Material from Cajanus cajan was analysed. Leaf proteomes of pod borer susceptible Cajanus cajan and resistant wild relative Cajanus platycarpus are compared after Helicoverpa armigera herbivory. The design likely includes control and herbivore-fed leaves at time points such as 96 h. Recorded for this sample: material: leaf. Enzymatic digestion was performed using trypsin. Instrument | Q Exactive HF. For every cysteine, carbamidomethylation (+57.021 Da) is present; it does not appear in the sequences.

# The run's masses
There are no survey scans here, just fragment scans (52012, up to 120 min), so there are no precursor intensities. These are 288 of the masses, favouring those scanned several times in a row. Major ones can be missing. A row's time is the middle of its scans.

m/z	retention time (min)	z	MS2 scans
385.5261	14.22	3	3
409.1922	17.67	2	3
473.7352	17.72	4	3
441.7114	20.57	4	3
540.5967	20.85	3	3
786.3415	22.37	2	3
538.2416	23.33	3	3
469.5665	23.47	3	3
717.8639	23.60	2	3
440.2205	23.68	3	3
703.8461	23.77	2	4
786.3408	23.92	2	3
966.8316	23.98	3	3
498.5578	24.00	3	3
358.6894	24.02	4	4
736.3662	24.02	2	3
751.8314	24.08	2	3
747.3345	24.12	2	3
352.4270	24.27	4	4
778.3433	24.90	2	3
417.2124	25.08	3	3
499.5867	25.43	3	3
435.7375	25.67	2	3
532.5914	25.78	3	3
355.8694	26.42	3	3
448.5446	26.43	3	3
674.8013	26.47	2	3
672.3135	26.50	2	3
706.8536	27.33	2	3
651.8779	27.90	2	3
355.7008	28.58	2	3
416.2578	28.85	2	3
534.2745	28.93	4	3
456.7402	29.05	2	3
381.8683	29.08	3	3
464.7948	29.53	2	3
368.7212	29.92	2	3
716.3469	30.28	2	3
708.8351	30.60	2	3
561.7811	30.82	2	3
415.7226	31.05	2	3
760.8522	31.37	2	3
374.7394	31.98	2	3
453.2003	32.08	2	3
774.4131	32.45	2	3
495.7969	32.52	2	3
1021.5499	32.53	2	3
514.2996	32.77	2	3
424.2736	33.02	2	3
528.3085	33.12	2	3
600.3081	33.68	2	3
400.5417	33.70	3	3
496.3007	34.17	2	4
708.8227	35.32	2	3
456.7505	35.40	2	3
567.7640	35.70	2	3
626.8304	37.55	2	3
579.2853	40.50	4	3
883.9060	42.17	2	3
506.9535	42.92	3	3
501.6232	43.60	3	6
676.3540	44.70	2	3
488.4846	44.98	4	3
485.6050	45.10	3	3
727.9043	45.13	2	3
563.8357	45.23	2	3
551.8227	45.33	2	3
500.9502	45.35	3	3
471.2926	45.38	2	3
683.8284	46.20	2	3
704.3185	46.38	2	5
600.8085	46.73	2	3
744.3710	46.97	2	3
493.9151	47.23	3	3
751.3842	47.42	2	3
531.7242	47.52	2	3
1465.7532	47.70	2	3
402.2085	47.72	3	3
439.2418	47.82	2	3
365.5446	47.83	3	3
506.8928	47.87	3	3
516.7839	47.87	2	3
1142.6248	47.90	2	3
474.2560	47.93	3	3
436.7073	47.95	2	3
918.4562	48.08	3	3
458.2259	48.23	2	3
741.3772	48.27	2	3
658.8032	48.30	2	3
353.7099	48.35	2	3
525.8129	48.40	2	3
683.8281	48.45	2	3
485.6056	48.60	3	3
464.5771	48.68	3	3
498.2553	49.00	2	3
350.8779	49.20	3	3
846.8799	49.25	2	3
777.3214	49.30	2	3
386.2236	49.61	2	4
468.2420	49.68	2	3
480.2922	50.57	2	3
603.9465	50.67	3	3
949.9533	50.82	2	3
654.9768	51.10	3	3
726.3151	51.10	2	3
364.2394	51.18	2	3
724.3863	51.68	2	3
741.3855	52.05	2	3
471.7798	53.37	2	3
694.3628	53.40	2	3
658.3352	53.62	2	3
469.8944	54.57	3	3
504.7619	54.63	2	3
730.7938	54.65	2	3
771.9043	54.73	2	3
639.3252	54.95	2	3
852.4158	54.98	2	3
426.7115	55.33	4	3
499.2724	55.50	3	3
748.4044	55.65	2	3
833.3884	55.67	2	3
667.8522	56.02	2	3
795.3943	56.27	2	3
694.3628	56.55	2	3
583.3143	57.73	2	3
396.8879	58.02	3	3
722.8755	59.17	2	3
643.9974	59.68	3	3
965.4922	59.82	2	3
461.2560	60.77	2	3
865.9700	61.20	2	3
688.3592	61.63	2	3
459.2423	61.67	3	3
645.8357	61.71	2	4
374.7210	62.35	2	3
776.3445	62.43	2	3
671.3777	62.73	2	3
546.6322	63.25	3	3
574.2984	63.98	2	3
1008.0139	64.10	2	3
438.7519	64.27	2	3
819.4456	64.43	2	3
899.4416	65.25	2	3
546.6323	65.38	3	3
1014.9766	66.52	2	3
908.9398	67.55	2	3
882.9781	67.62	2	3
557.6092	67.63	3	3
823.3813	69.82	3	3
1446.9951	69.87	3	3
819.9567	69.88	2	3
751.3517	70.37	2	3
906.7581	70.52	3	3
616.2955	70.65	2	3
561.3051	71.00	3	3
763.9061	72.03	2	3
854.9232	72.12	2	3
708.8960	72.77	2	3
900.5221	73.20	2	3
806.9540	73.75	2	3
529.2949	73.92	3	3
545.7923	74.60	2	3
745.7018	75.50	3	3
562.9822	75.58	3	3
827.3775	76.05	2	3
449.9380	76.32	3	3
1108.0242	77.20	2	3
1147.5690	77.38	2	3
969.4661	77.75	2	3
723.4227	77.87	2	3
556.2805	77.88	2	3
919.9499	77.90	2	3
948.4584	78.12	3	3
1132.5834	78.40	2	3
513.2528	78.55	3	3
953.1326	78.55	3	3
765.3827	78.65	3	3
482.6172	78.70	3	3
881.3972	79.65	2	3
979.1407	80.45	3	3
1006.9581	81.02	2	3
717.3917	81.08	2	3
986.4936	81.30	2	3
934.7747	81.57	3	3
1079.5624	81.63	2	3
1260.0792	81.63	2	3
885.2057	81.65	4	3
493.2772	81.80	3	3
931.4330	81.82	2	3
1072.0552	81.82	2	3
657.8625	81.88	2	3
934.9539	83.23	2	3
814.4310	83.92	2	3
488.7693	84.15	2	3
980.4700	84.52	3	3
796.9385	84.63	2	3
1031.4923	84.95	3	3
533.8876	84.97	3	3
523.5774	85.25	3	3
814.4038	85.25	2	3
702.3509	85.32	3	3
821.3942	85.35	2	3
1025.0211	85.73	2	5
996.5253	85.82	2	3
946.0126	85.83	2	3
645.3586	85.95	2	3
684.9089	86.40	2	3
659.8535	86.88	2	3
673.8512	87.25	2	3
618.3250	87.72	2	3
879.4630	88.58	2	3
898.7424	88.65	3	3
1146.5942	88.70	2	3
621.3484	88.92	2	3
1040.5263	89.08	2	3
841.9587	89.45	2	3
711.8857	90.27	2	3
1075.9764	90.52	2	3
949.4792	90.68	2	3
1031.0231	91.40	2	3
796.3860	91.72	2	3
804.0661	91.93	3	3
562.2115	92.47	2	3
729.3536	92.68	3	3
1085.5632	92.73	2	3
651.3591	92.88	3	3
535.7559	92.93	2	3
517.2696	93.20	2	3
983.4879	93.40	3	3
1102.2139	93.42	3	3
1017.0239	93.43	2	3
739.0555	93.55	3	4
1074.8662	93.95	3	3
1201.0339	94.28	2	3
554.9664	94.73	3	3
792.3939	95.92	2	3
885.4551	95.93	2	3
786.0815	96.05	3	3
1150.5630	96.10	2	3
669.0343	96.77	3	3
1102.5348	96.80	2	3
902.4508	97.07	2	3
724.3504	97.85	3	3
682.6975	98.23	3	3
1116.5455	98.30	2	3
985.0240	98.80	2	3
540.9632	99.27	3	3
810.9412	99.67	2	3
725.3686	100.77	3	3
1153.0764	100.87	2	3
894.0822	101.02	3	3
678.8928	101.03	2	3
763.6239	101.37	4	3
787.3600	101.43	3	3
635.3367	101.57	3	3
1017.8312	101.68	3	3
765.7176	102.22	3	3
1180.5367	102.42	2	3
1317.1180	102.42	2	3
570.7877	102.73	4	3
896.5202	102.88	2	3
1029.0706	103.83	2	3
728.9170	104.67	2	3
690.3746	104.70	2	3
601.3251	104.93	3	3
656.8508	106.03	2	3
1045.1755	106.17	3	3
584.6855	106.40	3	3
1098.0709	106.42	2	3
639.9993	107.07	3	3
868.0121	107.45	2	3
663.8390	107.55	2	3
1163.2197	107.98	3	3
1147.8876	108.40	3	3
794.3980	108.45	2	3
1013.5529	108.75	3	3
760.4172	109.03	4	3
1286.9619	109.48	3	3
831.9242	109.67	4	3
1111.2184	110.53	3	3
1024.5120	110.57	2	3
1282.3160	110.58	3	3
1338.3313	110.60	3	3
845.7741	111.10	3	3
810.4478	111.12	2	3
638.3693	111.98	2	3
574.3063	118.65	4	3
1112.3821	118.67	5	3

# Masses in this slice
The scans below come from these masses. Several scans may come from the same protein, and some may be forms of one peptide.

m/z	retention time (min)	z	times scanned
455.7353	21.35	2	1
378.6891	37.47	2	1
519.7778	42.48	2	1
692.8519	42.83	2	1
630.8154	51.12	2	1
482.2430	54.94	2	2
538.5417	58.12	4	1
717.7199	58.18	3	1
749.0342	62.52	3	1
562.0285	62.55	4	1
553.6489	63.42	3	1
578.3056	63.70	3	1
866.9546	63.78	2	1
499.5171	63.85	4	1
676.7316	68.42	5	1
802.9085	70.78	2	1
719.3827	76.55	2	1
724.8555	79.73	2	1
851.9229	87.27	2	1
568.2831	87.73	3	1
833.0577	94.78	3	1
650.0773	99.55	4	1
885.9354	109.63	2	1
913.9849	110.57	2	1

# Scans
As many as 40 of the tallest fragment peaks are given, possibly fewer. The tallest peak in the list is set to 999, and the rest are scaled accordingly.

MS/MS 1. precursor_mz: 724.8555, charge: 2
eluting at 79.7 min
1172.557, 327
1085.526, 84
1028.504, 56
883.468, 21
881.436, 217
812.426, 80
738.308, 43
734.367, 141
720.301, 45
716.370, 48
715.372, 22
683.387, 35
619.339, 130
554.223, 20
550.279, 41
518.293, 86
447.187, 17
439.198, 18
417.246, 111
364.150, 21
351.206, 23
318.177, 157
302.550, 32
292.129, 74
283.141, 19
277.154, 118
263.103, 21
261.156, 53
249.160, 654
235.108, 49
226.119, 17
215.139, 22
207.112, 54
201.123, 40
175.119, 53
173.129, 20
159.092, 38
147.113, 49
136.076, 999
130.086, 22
Hits:
1. YLSGFFDTTVGNK	very strong
Peak assignments:
1172.557, 327 "y11"
1085.526, 84 "y10"
1028.504, 56 "y9"
883.468, 21 "unassigned"
881.436, 217 "y8"
812.426, 80 "unassigned"
738.308, 43 "unassigned"
734.367, 141 "y7"
720.301, 45 "unassigned"
716.370, 48 "unassigned"
715.372, 22 "unassigned"
683.387, 35 "unassigned"
619.339, 130 "y6"
554.223, 20 "unassigned"
550.279, 41 "unassigned"
518.293, 86 "y5"
447.187, 17 "unassigned"
439.198, 18 "int SGFF"
417.246, 111 "y4"
364.150, 21 "int FDT"
351.206, 23 "unassigned"
318.177, 157 "y3"
302.550, 32 "unassigned"
292.129, 74 "int SGF"
283.141, 19 "unassigned"
277.154, 118 "b2"
263.103, 21 "int FD"
261.156, 53 "y2"
249.160, 654 "a2"
235.108, 49 "int FD-CO"
226.119, 17 "unassigned"
215.139, 22 "unassigned"
207.112, 54 "unassigned"
201.123, 40 "int LS"
175.119, 53 "unassigned"
173.129, 20 "int LS-CO"
159.092, 38 "unassigned"
147.113, 49 "y1"
136.076, 999 "imm Y"
130.086, 22 "y1-NH3"

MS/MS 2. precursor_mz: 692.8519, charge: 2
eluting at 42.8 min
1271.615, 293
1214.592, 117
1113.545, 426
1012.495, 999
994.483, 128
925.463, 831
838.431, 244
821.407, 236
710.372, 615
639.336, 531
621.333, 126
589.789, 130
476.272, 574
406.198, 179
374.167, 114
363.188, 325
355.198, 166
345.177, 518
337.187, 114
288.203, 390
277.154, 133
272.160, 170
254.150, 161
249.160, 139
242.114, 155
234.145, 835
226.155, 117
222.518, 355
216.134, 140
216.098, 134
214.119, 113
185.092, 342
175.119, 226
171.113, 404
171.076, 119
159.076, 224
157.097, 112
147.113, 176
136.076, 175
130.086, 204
Hits:
1. LGTTSSQAYLESK	very strong
Peak assignments:
1271.615, 293 "y12"
1214.592, 117 "y11"
1113.545, 426 "y10"
1012.495, 999 "y9"
994.483, 128 "y9-H2O"
925.463, 831 "y8"
838.431, 244 "y7"
821.407, 236 "y7-NH3"
710.372, 615 "y6"
639.336, 531 "y5"
621.333, 126 "unassigned"
589.789, 130 "unassigned"
476.272, 574 "y4"
406.198, 179 "int YLE"
374.167, 114 "int SSQA"
363.188, 325 "y3"
355.198, 166 "b4-H2O"
345.177, 518 "y3-H2O"
337.187, 114 "unassigned"
288.203, 390 "unassigned"
277.154, 133 "int YL"
272.160, 170 "b3"
254.150, 161 "b3-H2O"
249.160, 139 "int YL-CO"
242.114, 155 "unassigned"
234.145, 835 "y2"
226.155, 117 "unassigned"
222.518, 355 "unassigned"
216.134, 140 "y2-H2O"
216.098, 134 "int SQ"
214.119, 113 "unassigned"
185.092, 342 "unassigned"
175.119, 226 "unassigned"
171.113, 404 "b2"
171.076, 119 "unassigned"
159.076, 224 "int GT"
157.097, 112 "unassigned"
147.113, 176 "y1"
136.076, 175 "imm Y"
130.086, 204 "y1-NH3"

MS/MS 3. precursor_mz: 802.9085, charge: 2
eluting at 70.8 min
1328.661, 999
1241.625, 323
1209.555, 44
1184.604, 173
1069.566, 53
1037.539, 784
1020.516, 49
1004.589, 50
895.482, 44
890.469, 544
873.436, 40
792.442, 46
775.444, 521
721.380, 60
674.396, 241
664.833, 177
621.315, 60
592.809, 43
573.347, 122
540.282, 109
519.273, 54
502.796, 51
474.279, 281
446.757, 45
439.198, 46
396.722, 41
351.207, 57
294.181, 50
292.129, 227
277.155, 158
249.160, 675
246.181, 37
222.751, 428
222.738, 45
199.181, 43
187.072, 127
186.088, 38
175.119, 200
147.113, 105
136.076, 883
Relative to scan 1, this peptide measures about 156.11 Da heavier. The peaks in common include that scan's b2. Shifted by that mass: scan 1's y3 to 474.279 (y4 here), y4 to 573.347 (y5 here), y5 to 674.396 (y6 here), y6 to 775.444 (y7 here), y7 to 890.469 (y8 here).
Hits:
1. YLSGFFDTTVGNKR	very strong
Peak assignments:
1328.661, 999 "y12"
1241.625, 323 "y11"
1209.555, 44 "unassigned"
1184.604, 173 "y10"
1069.566, 53 "unassigned"
1037.539, 784 "y9"
1020.516, 49 "y9-NH3"
1004.589, 50 "unassigned"
895.482, 44 "unassigned"
890.469, 544 "y8"
873.436, 40 "y8-NH3"
792.442, 46 "unassigned"
775.444, 521 "y7"
721.380, 60 "y13(2+)"
674.396, 241 "y6"
664.833, 177 "y12(2+)"
621.315, 60 "y11(2+)"
592.809, 43 "y10(2+)"
573.347, 122 "y5"
540.282, 109 "unassigned"
519.273, 54 "y9(2+)"
502.796, 51 "unassigned"
474.279, 281 "y4"
446.757, 45 "unassigned"
439.198, 46 "int SGFF"
396.722, 41 "unassigned"
351.207, 57 "unassigned"
294.181, 50 "unassigned"
292.129, 227 "int SGF"
277.155, 158 "b2"
249.160, 675 "a2"
246.181, 37 "unassigned"
222.751, 428 "unassigned"
222.738, 45 "unassigned"
199.181, 43 "unassigned"
187.072, 127 "unassigned"
186.088, 38 "unassigned"
175.119, 200 "y1"
147.113, 105 "unassigned"
136.076, 883 "imm Y"

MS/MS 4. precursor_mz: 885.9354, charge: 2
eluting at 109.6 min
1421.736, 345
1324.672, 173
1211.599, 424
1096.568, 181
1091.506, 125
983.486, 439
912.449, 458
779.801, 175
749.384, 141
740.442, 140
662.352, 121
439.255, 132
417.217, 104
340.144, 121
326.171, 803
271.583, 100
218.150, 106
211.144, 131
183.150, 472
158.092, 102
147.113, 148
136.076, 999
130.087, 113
Hits:
1. GEYPLDLAYSMAELAK	very strong
Peak assignments:
1421.736, 345 "y13"
1324.672, 173 "y12"
1211.599, 424 "y11"
1096.568, 181 "y10"
1091.506, 125 "b10-H2O"
983.486, 439 "y9"
912.449, 458 "y8"
779.801, 175 "unassigned"
749.384, 141 "y7"
740.442, 140 "unassigned"
662.352, 121 "y6"
439.255, 132 "int PLDL"
417.217, 104 "unassigned"
340.144, 121 "unassigned"
326.171, 803 "int PLD"
271.583, 100 "unassigned"
218.150, 106 "y2"
211.144, 131 "int PL"
183.150, 472 "int PL-CO"
158.092, 102 "unassigned"
147.113, 148 "y1"
136.076, 999 "imm Y"
130.087, 113 "y1-NH3"

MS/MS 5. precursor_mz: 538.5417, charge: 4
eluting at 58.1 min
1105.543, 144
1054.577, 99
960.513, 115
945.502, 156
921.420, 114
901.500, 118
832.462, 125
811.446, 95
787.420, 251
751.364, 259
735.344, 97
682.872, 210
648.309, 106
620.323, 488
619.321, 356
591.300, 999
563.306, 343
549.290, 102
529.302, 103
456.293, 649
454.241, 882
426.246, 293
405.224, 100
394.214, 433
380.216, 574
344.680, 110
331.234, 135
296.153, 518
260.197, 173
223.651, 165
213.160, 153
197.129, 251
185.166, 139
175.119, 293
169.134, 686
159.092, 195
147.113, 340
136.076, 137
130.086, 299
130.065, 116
Hits:
1. RAPEHPVPVAHQDSWLALK	very strong
Peak assignments:
1105.543, 144 "unassigned"
1054.577, 99 "b10"
960.513, 115 "y8"
945.502, 156 "unassigned"
921.420, 114 "unassigned"
901.500, 118 "unassigned"
832.462, 125 "y7"
811.446, 95 "unassigned"
787.420, 251 "b7"
751.364, 259 "unassigned"
735.344, 97 "unassigned"
682.872, 210 "y12(2+)"
648.309, 106 "int PVAHQD"
620.323, 488 "unassigned"
619.321, 356 "unassigned"
591.300, 999 "b5"
563.306, 343 "a5"
549.290, 102 "y9(2+)"
529.302, 103 "unassigned"
456.293, 649 "unassigned"
454.241, 882 "b4"
426.246, 293 "a4"
405.224, 100 "int PVAH"
394.214, 433 "b7(2+)"
380.216, 574 "unassigned"
344.680, 110 "b6(2+)"
331.234, 135 "y3"
296.153, 518 "b5(2+)"
260.197, 173 "y2"
223.651, 165 "unassigned"
213.160, 153 "unassigned"
197.129, 251 "int PV"
185.166, 139 "unassigned"
175.119, 293 "unassigned"
169.134, 686 "int PV-CO"
159.092, 195 "imm W"
147.113, 340 "y1"
136.076, 137 "unassigned"
130.086, 299 "y1-NH3"
130.065, 116 "unassigned"

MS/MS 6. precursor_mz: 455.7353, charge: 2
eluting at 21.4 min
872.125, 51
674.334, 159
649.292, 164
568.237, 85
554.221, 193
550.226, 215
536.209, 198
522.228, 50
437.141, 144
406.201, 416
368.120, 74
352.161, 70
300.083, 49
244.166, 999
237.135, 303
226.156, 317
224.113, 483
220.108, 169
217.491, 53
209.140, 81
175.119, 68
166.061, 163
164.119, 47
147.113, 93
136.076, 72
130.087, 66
Hits:
1. VHDDSIPK	very strong
Peak assignments:
872.125, 51 "unassigned"
674.334, 159 "y6"
649.292, 164 "b6-H2O"
568.237, 85 "unassigned"
554.221, 193 "b5"
550.226, 215 "unassigned"
536.209, 198 "b5-H2O"
522.228, 50 "unassigned"
437.141, 144 "unassigned"
406.201, 416 "y7(2+)"
368.120, 74 "int HDD"
352.161, 70 "b3"
300.083, 49 "unassigned"
244.166, 999 "y2"
237.135, 303 "b2"
226.156, 317 "y2-H2O"
224.113, 483 "unassigned"
220.108, 169 "unassigned"
217.491, 53 "unassigned"
209.140, 81 "a2"
175.119, 68 "unassigned"
166.061, 163 "unassigned"
164.119, 47 "unassigned"
147.113, 93 "y1"
136.076, 72 "unassigned"
130.087, 66 "y1-NH3"

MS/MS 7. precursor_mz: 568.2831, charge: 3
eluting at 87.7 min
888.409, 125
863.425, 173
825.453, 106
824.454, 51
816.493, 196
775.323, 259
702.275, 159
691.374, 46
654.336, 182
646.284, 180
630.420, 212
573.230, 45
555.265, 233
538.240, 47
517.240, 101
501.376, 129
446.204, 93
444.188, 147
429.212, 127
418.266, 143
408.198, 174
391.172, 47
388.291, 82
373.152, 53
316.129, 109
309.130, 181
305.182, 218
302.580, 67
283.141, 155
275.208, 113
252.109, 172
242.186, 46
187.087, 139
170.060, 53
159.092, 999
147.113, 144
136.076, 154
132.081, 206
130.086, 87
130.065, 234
Hits:
1. NHGVFVWGDSWISAK	very strong
Peak assignments:
888.409, 125 "unassigned"
863.425, 173 "y8"
825.453, 106 "unassigned"
824.454, 51 "unassigned"
816.493, 196 "unassigned"
775.323, 259 "unassigned"
702.275, 159 "unassigned"
691.374, 46 "y6"
654.336, 182 "b6"
646.284, 180 "unassigned"
630.420, 212 "unassigned"
573.230, 45 "unassigned"
555.265, 233 "b5"
538.240, 47 "b5-NH3"
517.240, 101 "unassigned"
501.376, 129 "unassigned"
446.204, 93 "unassigned"
444.188, 147 "unassigned"
429.212, 127 "unassigned"
418.266, 143 "y4"
408.198, 174 "b4"
391.172, 47 "b4-NH3"
388.291, 82 "unassigned"
373.152, 53 "unassigned"
316.129, 109 "unassigned"
309.130, 181 "b3"
305.182, 218 "y3"
302.580, 67 "unassigned"
283.141, 155 "unassigned"
275.208, 113 "unassigned"
252.109, 172 "b2"
242.186, 46 "unassigned"
187.087, 139 "unassigned"
170.060, 53 "unassigned"
159.092, 999 "imm W"
147.113, 144 "y1"
136.076, 154 "unassigned"
132.081, 206 "unassigned"
130.086, 87 "y1-NH3"
130.065, 234 "unassigned"

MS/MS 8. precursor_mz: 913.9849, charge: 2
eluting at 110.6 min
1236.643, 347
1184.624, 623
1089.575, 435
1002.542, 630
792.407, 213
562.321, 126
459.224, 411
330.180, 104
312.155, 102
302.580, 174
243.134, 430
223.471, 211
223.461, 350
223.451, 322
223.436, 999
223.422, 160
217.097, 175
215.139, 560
Hits: unidentified

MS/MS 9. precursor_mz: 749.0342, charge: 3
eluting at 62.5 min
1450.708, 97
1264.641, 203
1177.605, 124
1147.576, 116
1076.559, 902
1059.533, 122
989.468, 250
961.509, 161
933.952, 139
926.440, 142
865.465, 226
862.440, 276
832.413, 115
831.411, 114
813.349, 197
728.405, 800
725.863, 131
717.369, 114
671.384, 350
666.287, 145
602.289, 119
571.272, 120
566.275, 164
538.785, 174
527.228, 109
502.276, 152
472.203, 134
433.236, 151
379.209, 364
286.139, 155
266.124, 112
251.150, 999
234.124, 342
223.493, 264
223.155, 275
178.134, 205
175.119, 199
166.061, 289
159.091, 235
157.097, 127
Hits:
1. LHQMGLDWSTPNHGPIQSAR	very strong
Peak assignments:
1450.708, 97 "y13"
1264.641, 203 "y12"
1177.605, 124 "y11"
1147.576, 116 "unassigned"
1076.559, 902 "y10"
1059.533, 122 "y10-NH3"
989.468, 250 "y18-NH3(2+)"
961.509, 161 "unassigned"
933.952, 139 "y17(2+)"
926.440, 142 "unassigned"
865.465, 226 "y8"
862.440, 276 "unassigned"
832.413, 115 "unassigned"
831.411, 114 "y15-NH3(2+)"
813.349, 197 "unassigned"
728.405, 800 "y7"
725.863, 131 "y13(2+)"
717.369, 114 "unassigned"
671.384, 350 "y6"
666.287, 145 "unassigned"
602.289, 119 "unassigned"
571.272, 120 "unassigned"
566.275, 164 "unassigned"
538.785, 174 "y10(2+)"
527.228, 109 "unassigned"
502.276, 152 "unassigned"
472.203, 134 "unassigned"
433.236, 151 "y8(2+)"
379.209, 364 "b3"
286.139, 155 "int GLD"
266.124, 112 "int HQ"
251.150, 999 "b2"
234.124, 342 "unassigned"
223.493, 264 "unassigned"
223.155, 275 "a2"
178.134, 205 "unassigned"
175.119, 199 "y1"
166.061, 289 "unassigned"
159.091, 235 "imm W"
157.097, 127 "unassigned"

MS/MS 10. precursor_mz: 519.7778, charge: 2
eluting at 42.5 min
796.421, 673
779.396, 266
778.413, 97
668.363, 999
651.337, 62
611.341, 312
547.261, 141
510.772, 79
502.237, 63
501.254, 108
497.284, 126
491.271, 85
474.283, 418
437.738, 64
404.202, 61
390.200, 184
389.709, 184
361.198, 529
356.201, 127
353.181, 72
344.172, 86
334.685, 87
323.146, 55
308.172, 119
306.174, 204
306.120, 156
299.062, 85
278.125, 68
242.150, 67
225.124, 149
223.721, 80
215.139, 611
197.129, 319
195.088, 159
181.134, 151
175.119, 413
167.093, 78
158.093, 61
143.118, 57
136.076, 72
Hits:
1. ELQGHIWR	very strong
Peak assignments:
796.421, 673 "y6"
779.396, 266 "y6-NH3"
778.413, 97 "unassigned"
668.363, 999 "y5"
651.337, 62 "y5-NH3"
611.341, 312 "y4"
547.261, 141 "b5-H2O"
510.772, 79 "p-H2O(2+)"
502.237, 63 "unassigned"
501.254, 108 "unassigned"
497.284, 126 "unassigned"
491.271, 85 "unassigned"
474.283, 418 "y3"
437.738, 64 "unassigned"
404.202, 61 "unassigned"
390.200, 184 "y6-NH3(2+)"
389.709, 184 "unassigned"
361.198, 529 "y2"
356.201, 127 "unassigned"
353.181, 72 "b3-H2O"
344.172, 86 "y2-NH3"
334.685, 87 "y5(2+)"
323.146, 55 "int QGH"
308.172, 119 "int GHI"
306.174, 204 "y4(2+)"
306.120, 156 "unassigned"
299.062, 85 "unassigned"
278.125, 68 "unassigned"
242.150, 67 "int LQ"
225.124, 149 "b2-H2O"
223.721, 80 "unassigned"
215.139, 611 "a2"
197.129, 319 "unassigned"
195.088, 159 "int GH"
181.134, 151 "unassigned"
175.119, 413 "y1"
167.093, 78 "int GH-CO"
158.093, 61 "y1-NH3"
143.118, 57 "unassigned"
136.076, 72 "unassigned"

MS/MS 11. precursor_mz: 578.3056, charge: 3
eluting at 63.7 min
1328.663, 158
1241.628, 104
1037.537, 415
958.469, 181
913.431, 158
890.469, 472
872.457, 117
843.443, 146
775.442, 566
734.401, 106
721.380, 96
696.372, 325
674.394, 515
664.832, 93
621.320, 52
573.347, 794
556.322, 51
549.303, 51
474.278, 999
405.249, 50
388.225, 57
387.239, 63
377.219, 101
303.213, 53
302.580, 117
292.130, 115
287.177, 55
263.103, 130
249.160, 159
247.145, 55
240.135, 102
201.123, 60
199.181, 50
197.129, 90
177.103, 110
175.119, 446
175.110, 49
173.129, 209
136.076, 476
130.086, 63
Compared with scan 3, this peptide measures about 128.09 Da heavier. Shared peaks include scan 3's y7, y8, y9, y11, y11(2+), y12, y12(2+) and y13(2+). Moved by the same mass: that scan's b2 to 405.249 (b3 here).
Hits:
1. KYLSGFFDTTVGNKR	very strong
Peak assignments:
1328.663, 158 "y12"
1241.628, 104 "y11"
1037.537, 415 "y9"
958.469, 181 "b8"
913.431, 158 "unassigned"
890.469, 472 "y8"
872.457, 117 "y8-H2O"
843.443, 146 "b7"
775.442, 566 "y7"
734.401, 106 "unassigned"
721.380, 96 "y13(2+)"
696.372, 325 "b6"
674.394, 515 "y6"
664.832, 93 "y12(2+)"
621.320, 52 "y11(2+)"
573.347, 794 "y5"
556.322, 51 "y5-NH3"
549.303, 51 "b5"
474.278, 999 "y4"
405.249, 50 "b3"
388.225, 57 "y7(2+)"
387.239, 63 "b3-H2O"
377.219, 101 "unassigned"
303.213, 53 "y2"
302.580, 117 "unassigned"
292.130, 115 "int SGF"
287.177, 55 "y5(2+)"
263.103, 130 "int FD"
249.160, 159 "unassigned"
247.145, 55 "unassigned"
240.135, 102 "unassigned"
201.123, 60 "int LS"
199.181, 50 "unassigned"
197.129, 90 "unassigned"
177.103, 110 "unassigned"
175.119, 446 "y1"
175.110, 49 "unassigned"
173.129, 209 "int LS-CO"
136.076, 476 "imm Y"
130.086, 63 "unassigned"

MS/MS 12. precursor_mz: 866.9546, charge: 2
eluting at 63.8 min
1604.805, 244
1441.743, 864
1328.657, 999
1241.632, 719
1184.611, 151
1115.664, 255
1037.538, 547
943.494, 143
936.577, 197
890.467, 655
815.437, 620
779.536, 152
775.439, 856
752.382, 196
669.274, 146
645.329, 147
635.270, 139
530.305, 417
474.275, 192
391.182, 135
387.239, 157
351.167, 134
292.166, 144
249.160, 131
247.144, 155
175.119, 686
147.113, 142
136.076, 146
The same neutral mass as scan 11, at another charge and at about the same time. The peaks in common include scan 11's y1, y4, y7, y8, y9, y11 and y12.
Hits:
1. KYLSGFFDTTVGNKR	very strong
Peak assignments:
1604.805, 244 "y14"
1441.743, 864 "y13"
1328.657, 999 "y12"
1241.632, 719 "y11"
1184.611, 151 "y10"
1115.664, 255 "unassigned"
1037.538, 547 "y9"
943.494, 143 "unassigned"
936.577, 197 "unassigned"
890.467, 655 "y8"
815.437, 620 "unassigned"
779.536, 152 "unassigned"
775.439, 856 "y7"
752.382, 196 "unassigned"
669.274, 146 "unassigned"
645.329, 147 "unassigned"
635.270, 139 "unassigned"
530.305, 417 "unassigned"
474.275, 192 "y4"
391.182, 135 "unassigned"
387.239, 157 "b3-H2O"
351.167, 134 "unassigned"
292.166, 144 "b2"
249.160, 131 "unassigned"
247.144, 155 "unassigned"
175.119, 686 "y1"
147.113, 142 "unassigned"
136.076, 146 "imm Y"

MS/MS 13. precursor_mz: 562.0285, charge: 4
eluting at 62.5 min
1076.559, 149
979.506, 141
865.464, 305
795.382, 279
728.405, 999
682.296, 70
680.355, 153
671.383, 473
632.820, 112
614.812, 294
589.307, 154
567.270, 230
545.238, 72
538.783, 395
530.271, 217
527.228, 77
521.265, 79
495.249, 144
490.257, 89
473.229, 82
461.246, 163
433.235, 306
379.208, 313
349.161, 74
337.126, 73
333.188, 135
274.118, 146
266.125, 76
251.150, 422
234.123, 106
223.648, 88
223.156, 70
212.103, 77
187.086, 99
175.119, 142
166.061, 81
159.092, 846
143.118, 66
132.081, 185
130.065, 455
Same neutral mass as scan 9, in a different charge state and at about the same time. The peaks in common include scan 9's b3, y1, y6, y7, y8, y8(2+), y10 and y10(2+).
Hits:
1. LHQMGLDWSTPNHGPIQSAR	very strong
Peak assignments:
1076.559, 149 "y10"
979.506, 141 "y9"
865.464, 305 "y8"
795.382, 279 "b7"
728.405, 999 "y7"
682.296, 70 "unassigned"
680.355, 153 "b6"
671.383, 473 "y6"
632.820, 112 "y12(2+)"
614.812, 294 "unassigned"
589.307, 154 "y11(2+)"
567.270, 230 "b5"
545.238, 72 "unassigned"
538.783, 395 "y10(2+)"
530.271, 217 "y10-NH3(2+)"
527.228, 77 "unassigned"
521.265, 79 "unassigned"
495.249, 144 "unassigned"
490.257, 89 "y9(2+)"
473.229, 82 "unassigned"
461.246, 163 "y4"
433.235, 306 "y8(2+)"
379.208, 313 "b3"
349.161, 74 "int PNH"
337.126, 73 "unassigned"
333.188, 135 "y3"
274.118, 146 "int WS"
266.125, 76 "int HQ"
251.150, 422 "b2"
234.123, 106 "unassigned"
223.648, 88 "unassigned"
223.156, 70 "a2"
212.103, 77 "int PN"
187.086, 99 "unassigned"
175.119, 142 "y1"
166.061, 81 "unassigned"
159.092, 846 "imm W"
143.118, 66 "unassigned"
132.081, 185 "unassigned"
130.065, 455 "unassigned"

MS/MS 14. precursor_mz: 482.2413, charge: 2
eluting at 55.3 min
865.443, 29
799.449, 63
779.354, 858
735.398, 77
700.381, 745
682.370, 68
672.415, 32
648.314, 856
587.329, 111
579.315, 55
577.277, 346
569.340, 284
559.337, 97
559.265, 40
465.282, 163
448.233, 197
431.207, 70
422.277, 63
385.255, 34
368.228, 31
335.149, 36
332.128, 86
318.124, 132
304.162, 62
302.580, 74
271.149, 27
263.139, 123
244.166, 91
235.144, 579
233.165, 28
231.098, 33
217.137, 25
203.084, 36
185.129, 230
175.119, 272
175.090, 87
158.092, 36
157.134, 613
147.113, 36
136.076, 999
Hits:
1. ALMAELCR	very strong
Peak assignments:
865.443, 29 "unassigned"
799.449, 63 "unassigned"
779.354, 858 "y6"
735.398, 77 "unassigned"
700.381, 745 "unassigned"
682.370, 68 "unassigned"
672.415, 32 "unassigned"
648.314, 856 "y5"
587.329, 111 "unassigned"
579.315, 55 "unassigned"
577.277, 346 "y4"
569.340, 284 "unassigned"
559.337, 97 "unassigned"
559.265, 40 "y4-H2O"
465.282, 163 "unassigned"
448.233, 197 "y3"
431.207, 70 "y3-NH3"
422.277, 63 "unassigned"
385.255, 34 "unassigned"
368.228, 31 "unassigned"
335.149, 36 "y2"
332.128, 86 "int MAE"
318.124, 132 "y2-NH3"
304.162, 62 "unassigned"
302.580, 74 "unassigned"
271.149, 27 "unassigned"
263.139, 123 "unassigned"
244.166, 91 "unassigned"
235.144, 579 "unassigned"
233.165, 28 "unassigned"
231.098, 33 "unassigned"
217.137, 25 "unassigned"
203.084, 36 "int MA"
185.129, 230 "b2"
175.119, 272 "y1"
175.090, 87 "int MA-CO"
158.092, 36 "y1-NH3"
157.134, 613 "a2"
147.113, 36 "unassigned"
136.076, 999 "unassigned"
Probably co-isolated: YVMSPPIR [z=2] - 263.139 = b2, 385.255 = y3, 569.340 = y5, 700.381 = y6, 799.449 = y7

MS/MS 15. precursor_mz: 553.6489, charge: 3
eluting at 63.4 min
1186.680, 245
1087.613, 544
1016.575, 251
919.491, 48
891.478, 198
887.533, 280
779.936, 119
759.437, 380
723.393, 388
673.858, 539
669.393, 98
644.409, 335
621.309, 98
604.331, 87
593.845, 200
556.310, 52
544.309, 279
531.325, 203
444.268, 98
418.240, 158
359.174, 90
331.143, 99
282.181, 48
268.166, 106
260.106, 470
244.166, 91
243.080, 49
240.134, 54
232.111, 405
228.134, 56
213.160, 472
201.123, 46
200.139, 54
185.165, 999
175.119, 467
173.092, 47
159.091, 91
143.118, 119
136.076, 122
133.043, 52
Hits:
1. VLVCVAEKDLLKDR isolated at M+1	very strong
Peak assignments:
1186.680, 245 "y10"
1087.613, 544 "y9"
1016.575, 251 "y8"
919.491, 48 "unassigned"
891.478, 198 "unassigned"
887.533, 280 "y7"
779.936, 119 "y13(2+)"
759.437, 380 "y6"
723.393, 388 "y12(2+)"
673.858, 539 "y11(2+)"
669.393, 98 "unassigned"
644.409, 335 "y5"
621.309, 98 "unassigned"
604.331, 87 "unassigned"
593.845, 200 "y10(2+)"
556.310, 52 "unassigned"
544.309, 279 "y9(2+)"
531.325, 203 "y4"
444.268, 98 "y7(2+)"
418.240, 158 "y3"
359.174, 90 "int VCV"
331.143, 99 "int CVA"
282.181, 48 "unassigned"
268.166, 106 "unassigned"
260.106, 470 "int VC"
244.166, 91 "unassigned"
243.080, 49 "unassigned"
240.134, 54 "unassigned"
232.111, 405 "int VC-CO"
228.134, 56 "unassigned"
213.160, 472 "b2"
201.123, 46 "unassigned"
200.139, 54 "unassigned"
185.165, 999 "a2"
175.119, 467 "y1"
173.092, 47 "unassigned"
159.091, 91 "unassigned"
143.118, 119 "unassigned"
136.076, 122 "unassigned"
133.043, 52 "imm C(cam)"

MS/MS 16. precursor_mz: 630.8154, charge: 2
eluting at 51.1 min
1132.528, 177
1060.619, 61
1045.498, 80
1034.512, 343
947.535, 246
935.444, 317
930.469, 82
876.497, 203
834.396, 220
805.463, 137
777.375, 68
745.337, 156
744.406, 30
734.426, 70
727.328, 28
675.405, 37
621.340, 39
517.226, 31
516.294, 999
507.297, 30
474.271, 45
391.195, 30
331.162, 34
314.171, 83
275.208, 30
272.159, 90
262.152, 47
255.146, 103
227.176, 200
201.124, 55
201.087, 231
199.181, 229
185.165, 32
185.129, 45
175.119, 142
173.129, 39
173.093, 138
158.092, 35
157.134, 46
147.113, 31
Hits:
1. KSN[Deamidated]GEIDPFPR	very strong
Peak assignments:
1132.528, 177 "y10"
1060.619, 61 "unassigned"
1045.498, 80 "y9"
1034.512, 343 "unassigned"
947.535, 246 "unassigned"
935.444, 317 "unassigned"
930.469, 82 "y8"
876.497, 203 "unassigned"
834.396, 220 "unassigned"
805.463, 137 "unassigned"
777.375, 68 "unassigned"
745.337, 156 "b7"
744.406, 30 "y6"
734.426, 70 "unassigned"
727.328, 28 "b7-H2O"
675.405, 37 "unassigned"
621.340, 39 "unassigned"
517.226, 31 "b5"
516.294, 999 "y4"
507.297, 30 "unassigned"
474.271, 45 "unassigned"
391.195, 30 "unassigned"
331.162, 34 "b3"
314.171, 83 "unassigned"
275.208, 30 "unassigned"
272.159, 90 "unassigned"
262.152, 47 "unassigned"
255.146, 103 "y2-NH3"
227.176, 200 "unassigned"
201.124, 55 "unassigned"
201.087, 231 "unassigned"
199.181, 229 "unassigned"
185.165, 32 "unassigned"
185.129, 45 "unassigned"
175.119, 142 "y1"
173.129, 39 "unassigned"
173.093, 138 "unassigned"
158.092, 35 "y1-NH3"
157.134, 46 "unassigned"
147.113, 31 "unassigned"

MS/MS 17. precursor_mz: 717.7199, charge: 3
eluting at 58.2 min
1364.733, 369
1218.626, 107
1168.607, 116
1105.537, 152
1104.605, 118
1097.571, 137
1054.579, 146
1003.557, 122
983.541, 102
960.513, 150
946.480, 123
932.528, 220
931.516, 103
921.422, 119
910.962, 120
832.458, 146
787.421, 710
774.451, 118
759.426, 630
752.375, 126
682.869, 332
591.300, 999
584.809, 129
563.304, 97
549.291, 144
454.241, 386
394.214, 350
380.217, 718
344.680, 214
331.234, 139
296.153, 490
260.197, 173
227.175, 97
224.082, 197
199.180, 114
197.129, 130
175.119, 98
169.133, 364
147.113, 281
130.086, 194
Same neutral mass as scan 5, in a different charge state and at about the same time. The peaks in common include that scan's b10, y1, y2, y3, y7, y8, y9(2+) and y12(2+).
Hits:
1. RAPEHPVPVAHQDSWLALK	very strong
Peak assignments:
1364.733, 369 "y12"
1218.626, 107 "unassigned"
1168.607, 116 "y10"
1105.537, 152 "unassigned"
1104.605, 118 "unassigned"
1097.571, 137 "y9"
1054.579, 146 "b10"
1003.557, 122 "unassigned"
983.541, 102 "b9"
960.513, 150 "y8"
946.480, 123 "b17(2+)"
932.528, 220 "unassigned"
931.516, 103 "unassigned"
921.422, 119 "unassigned"
910.962, 120 "b16(2+)"
832.458, 146 "y7"
787.421, 710 "b7"
774.451, 118 "unassigned"
759.426, 630 "a7"
752.375, 126 "b14-H2O(2+)"
682.869, 332 "y12(2+)"
591.300, 999 "b5"
584.809, 129 "y10(2+)"
563.304, 97 "a5"
549.291, 144 "y9(2+)"
454.241, 386 "b4"
394.214, 350 "b7(2+)"
380.217, 718 "unassigned"
344.680, 214 "b6(2+)"
331.234, 139 "y3"
296.153, 490 "b5(2+)"
260.197, 173 "y2"
227.175, 97 "unassigned"
224.082, 197 "unassigned"
199.180, 114 "unassigned"
197.129, 130 "int PV"
175.119, 98 "unassigned"
169.133, 364 "int PV-CO"
147.113, 281 "y1"
130.086, 194 "y1-NH3"

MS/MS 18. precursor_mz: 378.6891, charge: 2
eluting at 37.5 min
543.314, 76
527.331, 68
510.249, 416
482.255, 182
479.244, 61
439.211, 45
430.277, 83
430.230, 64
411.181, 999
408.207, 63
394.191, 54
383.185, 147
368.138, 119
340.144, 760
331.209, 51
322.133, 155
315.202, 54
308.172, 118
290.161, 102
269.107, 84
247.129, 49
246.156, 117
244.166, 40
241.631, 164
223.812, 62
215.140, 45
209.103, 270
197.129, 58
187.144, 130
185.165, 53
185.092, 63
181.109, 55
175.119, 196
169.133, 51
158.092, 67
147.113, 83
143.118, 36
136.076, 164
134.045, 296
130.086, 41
Hits: unassigned

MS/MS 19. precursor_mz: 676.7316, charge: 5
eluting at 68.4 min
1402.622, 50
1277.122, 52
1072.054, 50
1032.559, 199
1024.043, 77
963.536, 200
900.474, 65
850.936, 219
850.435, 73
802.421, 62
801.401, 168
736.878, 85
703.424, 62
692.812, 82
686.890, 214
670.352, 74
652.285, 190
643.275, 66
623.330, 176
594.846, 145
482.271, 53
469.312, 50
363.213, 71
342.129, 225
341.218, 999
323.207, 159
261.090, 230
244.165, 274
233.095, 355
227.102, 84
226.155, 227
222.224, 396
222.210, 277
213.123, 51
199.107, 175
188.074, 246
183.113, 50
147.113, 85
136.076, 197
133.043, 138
Hits:
1. MEPEDMYVLSHSGSVLCAPSPKPYPHKPPK isolated at M+1	strong
Peak assignments:
1402.622, 50 "unassigned"
1277.122, 52 "unassigned"
1072.054, 50 "unassigned"
1032.559, 199 "unassigned"
1024.043, 77 "y19(2+)"
963.536, 200 "y8"
900.474, 65 "unassigned"
850.936, 219 "unassigned"
850.435, 73 "unassigned"
802.421, 62 "y14(2+)"
801.401, 168 "unassigned"
736.878, 85 "unassigned"
703.424, 62 "y6"
692.812, 82 "unassigned"
686.890, 214 "y12(2+)"
670.352, 74 "int PSPKPY"
652.285, 190 "unassigned"
643.275, 66 "unassigned"
623.330, 176 "int PYPHK"
594.846, 145 "y10(2+)"
482.271, 53 "y8(2+)"
469.312, 50 "y4"
363.213, 71 "int PHK"
342.129, 225 "int PED"
341.218, 999 "y3"
323.207, 159 "y3-H2O"
261.090, 230 "b2"
244.165, 274 "y2"
233.095, 355 "a2"
227.102, 84 "int EP"
226.155, 227 "y2-H2O"
222.224, 396 "unassigned"
222.210, 277 "unassigned"
213.123, 51 "unassigned"
199.107, 175 "int EP-CO"
188.074, 246 "unassigned"
183.113, 50 "unassigned"
147.113, 85 "y1"
136.076, 197 "imm Y"
133.043, 138 "imm C(cam)"

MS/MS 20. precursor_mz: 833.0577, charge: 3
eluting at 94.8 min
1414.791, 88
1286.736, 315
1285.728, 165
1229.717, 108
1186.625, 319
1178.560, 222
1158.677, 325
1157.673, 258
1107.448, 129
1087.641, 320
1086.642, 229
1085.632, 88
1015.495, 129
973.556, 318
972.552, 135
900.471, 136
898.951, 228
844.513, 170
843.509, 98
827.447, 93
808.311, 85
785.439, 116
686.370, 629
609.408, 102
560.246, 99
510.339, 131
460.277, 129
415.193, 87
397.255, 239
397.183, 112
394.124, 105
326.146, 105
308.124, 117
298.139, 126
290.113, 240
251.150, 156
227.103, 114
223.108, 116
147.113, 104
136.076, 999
Hits:
1. TGYENNELEGIVYDDVPEALEK	strong
Peak assignments:
1414.791, 88 "unassigned"
1286.736, 315 "unassigned"
1285.728, 165 "unassigned"
1229.717, 108 "unassigned"
1186.625, 319 "unassigned"
1178.560, 222 "y10"
1158.677, 325 "unassigned"
1157.673, 258 "unassigned"
1107.448, 129 "unassigned"
1087.641, 320 "unassigned"
1086.642, 229 "unassigned"
1085.632, 88 "unassigned"
1015.495, 129 "y9"
973.556, 318 "unassigned"
972.552, 135 "unassigned"
900.471, 136 "y8"
898.951, 228 "unassigned"
844.513, 170 "unassigned"
843.509, 98 "unassigned"
827.447, 93 "unassigned"
808.311, 85 "b7"
785.439, 116 "y7"
686.370, 629 "y6"
609.408, 102 "unassigned"
560.246, 99 "unassigned"
510.339, 131 "unassigned"
460.277, 129 "y4"
415.193, 87 "unassigned"
397.255, 239 "unassigned"
397.183, 112 "unassigned"
394.124, 105 "int YDD"
326.146, 105 "unassigned"
308.124, 117 "unassigned"
298.139, 126 "int PEA"
290.113, 240 "unassigned"
251.150, 156 "unassigned"
227.103, 114 "unassigned"
223.108, 116 "unassigned"
147.113, 104 "y1"
136.076, 999 "imm Y"
Probably co-isolated: YSGAGAAIEYAVLHLK [z=2] - 308.124 = b3, 397.255 = y3, 510.339 = y4, 609.408 = y5, 843.509 = y7, 972.552 = y8, 1085.632 = y9

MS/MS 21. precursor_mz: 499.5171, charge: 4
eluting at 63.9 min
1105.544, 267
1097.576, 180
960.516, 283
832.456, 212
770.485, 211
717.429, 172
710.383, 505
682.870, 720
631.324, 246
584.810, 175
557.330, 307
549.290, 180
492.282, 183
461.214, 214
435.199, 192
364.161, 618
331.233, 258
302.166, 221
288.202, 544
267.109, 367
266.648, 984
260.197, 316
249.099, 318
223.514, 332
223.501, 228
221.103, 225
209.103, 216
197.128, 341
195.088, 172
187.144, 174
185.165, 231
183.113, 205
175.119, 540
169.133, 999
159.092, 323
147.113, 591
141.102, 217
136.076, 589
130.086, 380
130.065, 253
Against scan 5, this peptide measures about 156.10 Da lighter. Shared peaks include that scan's y1, y2, y3, y7, y8, y9(2+) and y12(2+). Moved by the same mass: scan 5's b5 to 435.199 (b4 here), b7 to 631.324 (b6 here).
Hits:
1. APEHPVPVAHQDSWLALK	very strong
Peak assignments:
1105.544, 267 "unassigned"
1097.576, 180 "y9"
960.516, 283 "y8"
832.456, 212 "y7"
770.485, 211 "unassigned"
717.429, 172 "y6"
710.383, 505 "unassigned"
682.870, 720 "y12(2+)"
631.324, 246 "b6"
584.810, 175 "y10(2+)"
557.330, 307 "unassigned"
549.290, 180 "y9(2+)"
492.282, 183 "unassigned"
461.214, 214 "int PEHP"
435.199, 192 "b4"
364.161, 618 "int PEH"
331.233, 258 "y3"
302.166, 221 "unassigned"
288.202, 544 "unassigned"
267.109, 367 "unassigned"
266.648, 984 "unassigned"
260.197, 316 "y2"
249.099, 318 "unassigned"
223.514, 332 "unassigned"
223.501, 228 "unassigned"
221.103, 225 "unassigned"
209.103, 216 "unassigned"
197.128, 341 "unassigned"
195.088, 172 "unassigned"
187.144, 174 "unassigned"
185.165, 231 "unassigned"
183.113, 205 "unassigned"
175.119, 540 "unassigned"
169.133, 999 "unassigned"
159.092, 323 "imm W"
147.113, 591 "y1"
141.102, 217 "a2"
136.076, 589 "unassigned"
130.086, 380 "y1-NH3"
130.065, 253 "unassigned"

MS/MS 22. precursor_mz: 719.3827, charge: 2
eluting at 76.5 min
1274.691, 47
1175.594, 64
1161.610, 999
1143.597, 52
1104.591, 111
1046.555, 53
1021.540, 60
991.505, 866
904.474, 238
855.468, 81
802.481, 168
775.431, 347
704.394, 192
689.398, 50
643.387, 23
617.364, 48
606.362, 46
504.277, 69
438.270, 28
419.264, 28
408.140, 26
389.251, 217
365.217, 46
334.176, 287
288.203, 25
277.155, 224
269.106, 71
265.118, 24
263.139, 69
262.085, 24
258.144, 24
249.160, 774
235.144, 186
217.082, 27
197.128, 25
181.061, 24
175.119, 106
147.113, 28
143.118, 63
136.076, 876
Hits:
1. YIGLSEASLDTIR	moderate
Peak assignments:
1274.691, 47 "y12"
1175.594, 64 "unassigned"
1161.610, 999 "y11"
1143.597, 52 "y11-H2O"
1104.591, 111 "y10"
1046.555, 53 "unassigned"
1021.540, 60 "unassigned"
991.505, 866 "y9"
904.474, 238 "y8"
855.468, 81 "unassigned"
802.481, 168 "unassigned"
775.431, 347 "y7"
704.394, 192 "y6"
689.398, 50 "unassigned"
643.387, 23 "unassigned"
617.364, 48 "y5"
606.362, 46 "unassigned"
504.277, 69 "y4"
438.270, 28 "unassigned"
419.264, 28 "unassigned"
408.140, 26 "unassigned"
389.251, 217 "y3"
365.217, 46 "unassigned"
334.176, 287 "b3"
288.203, 25 "y2"
277.155, 224 "b2"
269.106, 71 "unassigned"
265.118, 24 "unassigned"
263.139, 69 "unassigned"
262.085, 24 "unassigned"
258.144, 24 "int GLS"
249.160, 774 "a2"
235.144, 186 "unassigned"
217.082, 27 "int SE"
197.128, 25 "unassigned"
181.061, 24 "unassigned"
175.119, 106 "y1"
147.113, 28 "unassigned"
143.118, 63 "unassigned"
136.076, 876 "imm Y"

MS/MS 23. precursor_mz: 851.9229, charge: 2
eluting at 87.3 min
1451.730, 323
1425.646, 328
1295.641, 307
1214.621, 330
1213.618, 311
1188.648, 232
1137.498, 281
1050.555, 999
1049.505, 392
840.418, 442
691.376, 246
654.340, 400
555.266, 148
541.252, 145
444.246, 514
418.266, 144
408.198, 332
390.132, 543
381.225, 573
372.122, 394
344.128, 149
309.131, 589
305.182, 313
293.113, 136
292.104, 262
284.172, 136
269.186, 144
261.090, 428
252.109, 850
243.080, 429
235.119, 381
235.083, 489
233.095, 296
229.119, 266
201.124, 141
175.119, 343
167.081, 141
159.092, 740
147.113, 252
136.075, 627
The same neutral mass as scan 7, in a different charge state and at about the same time. Shared peaks include scan 7's b3, b4, b5, b6, y1, y3, y4 and y6.
Hits:
1. NHGVFVWGDSWISAK	very strong
Peak assignments:
1451.730, 323 "y13"
1425.646, 328 "unassigned"
1295.641, 307 "y11"
1214.621, 330 "unassigned"
1213.618, 311 "unassigned"
1188.648, 232 "unassigned"
1137.498, 281 "unassigned"
1050.555, 999 "unassigned"
1049.505, 392 "y9"
840.418, 442 "b7"
691.376, 246 "y6"
654.340, 400 "b6"
555.266, 148 "b5"
541.252, 145 "unassigned"
444.246, 514 "unassigned"
418.266, 144 "y4"
408.198, 332 "b4"
390.132, 543 "unassigned"
381.225, 573 "unassigned"
372.122, 394 "unassigned"
344.128, 149 "unassigned"
309.131, 589 "b3"
305.182, 313 "y3"
293.113, 136 "unassigned"
292.104, 262 "b3-NH3"
284.172, 136 "unassigned"
269.186, 144 "unassigned"
261.090, 428 "unassigned"
252.109, 850 "b2"
243.080, 429 "unassigned"
235.119, 381 "unassigned"
235.083, 489 "b2-NH3"
233.095, 296 "unassigned"
229.119, 266 "unassigned"
201.124, 141 "y2-NH3"
175.119, 343 "unassigned"
167.081, 141 "unassigned"
159.092, 740 "imm W"
147.113, 252 "y1"
136.075, 627 "unassigned"

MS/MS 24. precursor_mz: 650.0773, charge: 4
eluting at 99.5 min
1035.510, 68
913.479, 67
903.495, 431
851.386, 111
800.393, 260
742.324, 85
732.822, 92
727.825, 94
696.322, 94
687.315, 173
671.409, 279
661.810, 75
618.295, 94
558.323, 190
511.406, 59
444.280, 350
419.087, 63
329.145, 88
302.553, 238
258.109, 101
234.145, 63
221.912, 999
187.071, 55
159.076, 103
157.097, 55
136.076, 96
Hits:
1. DAAAVFHSHGLESCLVTMINPLSK	strong
Peak assignments:
1035.510, 68 "unassigned"
913.479, 67 "unassigned"
903.495, 431 "y8"
851.386, 111 "unassigned"
800.393, 260 "unassigned"
742.324, 85 "unassigned"
732.822, 92 "b14-H2O(2+)"
727.825, 94 "unassigned"
696.322, 94 "unassigned"
687.315, 173 "unassigned"
671.409, 279 "y6"
661.810, 75 "b13(2+)"
618.295, 94 "b12(2+)"
558.323, 190 "y5"
511.406, 59 "unassigned"
444.280, 350 "y4"
419.087, 63 "unassigned"
329.145, 88 "b4"
302.553, 238 "unassigned"
258.109, 101 "b3"
234.145, 63 "y2"
221.912, 999 "unassigned"
187.071, 55 "b2"
159.076, 103 "a2"
157.097, 55 "unassigned"
136.076, 96 "unassigned"

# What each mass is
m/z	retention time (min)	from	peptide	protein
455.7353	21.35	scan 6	VHDDSIPK	Probable bifunctional methylthioribulose-1-phosphate dehydratase/enolase-phosphatase E1 (A0A151SVM5)
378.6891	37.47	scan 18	not assigned	-
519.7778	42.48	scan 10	ELQGHIWR	Probable bifunctional methylthioribulose-1-phosphate dehydratase/enolase-phosphatase E1 (A0A151SVM5)
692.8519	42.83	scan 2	LGTTSSQAYLESK	Probable bifunctional methylthioribulose-1-phosphate dehydratase/enolase-phosphatase E1 (A0A151SVM5)
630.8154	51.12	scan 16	KSN[Deamidated]GEIDPFPR	Probable bifunctional methylthioribulose-1-phosphate dehydratase/enolase-phosphatase E1 (A0A151SVM5)
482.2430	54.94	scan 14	ALMAELCR	Probable bifunctional methylthioribulose-1-phosphate dehydratase/enolase-phosphatase E1 (A0A151SVM5)
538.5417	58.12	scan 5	RAPEHPVPVAHQDSWLALK	Gibberellin receptor GID1 (A0A151UAX6)
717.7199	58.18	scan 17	RAPEHPVPVAHQDSWLALK	Gibberellin receptor GID1 (A0A151UAX6)
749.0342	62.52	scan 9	LHQMGLDWSTPNHGPIQSAR	Probable bifunctional methylthioribulose-1-phosphate dehydratase/enolase-phosphatase E1 (A0A151SVM5)
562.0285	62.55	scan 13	LHQMGLDWSTPNHGPIQSAR	Probable bifunctional methylthioribulose-1-phosphate dehydratase/enolase-phosphatase E1 (A0A151SVM5)
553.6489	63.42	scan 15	VLVCVAEKDLLKDR isolated at M+1	Gibberellin receptor GID1 (A0A151UAX6)
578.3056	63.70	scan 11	KYLSGFFDTTVGNKR	Probable bifunctional methylthioribulose-1-phosphate dehydratase/enolase-phosphatase E1 (A0A151SVM5)
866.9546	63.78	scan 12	KYLSGFFDTTVGNKR	Probable bifunctional methylthioribulose-1-phosphate dehydratase/enolase-phosphatase E1 (A0A151SVM5)
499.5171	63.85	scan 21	APEHPVPVAHQDSWLALK	Gibberellin receptor GID1 (A0A151UAX6)
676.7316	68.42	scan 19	MEPEDMYVLSHSGSVLCAPSPKPYPHKPPK isolated at M+1	Probable bifunctional methylthioribulose-1-phosphate dehydratase/enolase-phosphatase E1 (A0A151SVM5)
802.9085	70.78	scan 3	YLSGFFDTTVGNKR	Probable bifunctional methylthioribulose-1-phosphate dehydratase/enolase-phosphatase E1 (A0A151SVM5)
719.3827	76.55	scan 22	YIGLSEASLDTIR (uncertain)	-
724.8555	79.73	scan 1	YLSGFFDTTVGNK	Probable bifunctional methylthioribulose-1-phosphate dehydratase/enolase-phosphatase E1 (A0A151SVM5)
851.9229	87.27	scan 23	NHGVFVWGDSWISAK	Probable bifunctional methylthioribulose-1-phosphate dehydratase/enolase-phosphatase E1 (A0A151SVM5)
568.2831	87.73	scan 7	NHGVFVWGDSWISAK	Probable bifunctional methylthioribulose-1-phosphate dehydratase/enolase-phosphatase E1 (A0A151SVM5)
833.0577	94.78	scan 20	TGYENNELEGIVYDDVPEALEK	Probable bifunctional methylthioribulose-1-phosphate dehydratase/enolase-phosphatase E1 (A0A151SVM5)
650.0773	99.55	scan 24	DAAAVFHSHGLESCLVTMINPLSK	Probable bifunctional methylthioribulose-1-phosphate dehydratase/enolase-phosphatase E1 (A0A151SVM5)
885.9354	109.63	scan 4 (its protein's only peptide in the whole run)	GEYPLDLAYSMAELAK	Protein STRUBBELIG-RECEPTOR FAMILY 8 (A0A151TVG1) (rests on one peptide)
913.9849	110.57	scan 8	not assigned	-

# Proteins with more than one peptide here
- Scans 1, 2, 3, 6, 7, 9, 10, 11, 12, 13, 14, 16, 19, 20, 23 and 24: 13 peptides of Probable bifunctional methylthioribulose-1-phosphate dehydratase/enolase-phosphatase E1 (KK1_014275, A0A151SVM5). These scans cover residues 11-23, 30-37, 56-63, 80-109, 125-148, 205-219, 235-254, 271-281, 380-409 and 442-456 of its 522 residues.
- Scans 5, 15, 17 and 21: 3 peptides of Gibberellin receptor GID1 (KK1_020578, A0A151UAX6). These scans cover residues 118-136 and 253-266 of its 319 residues.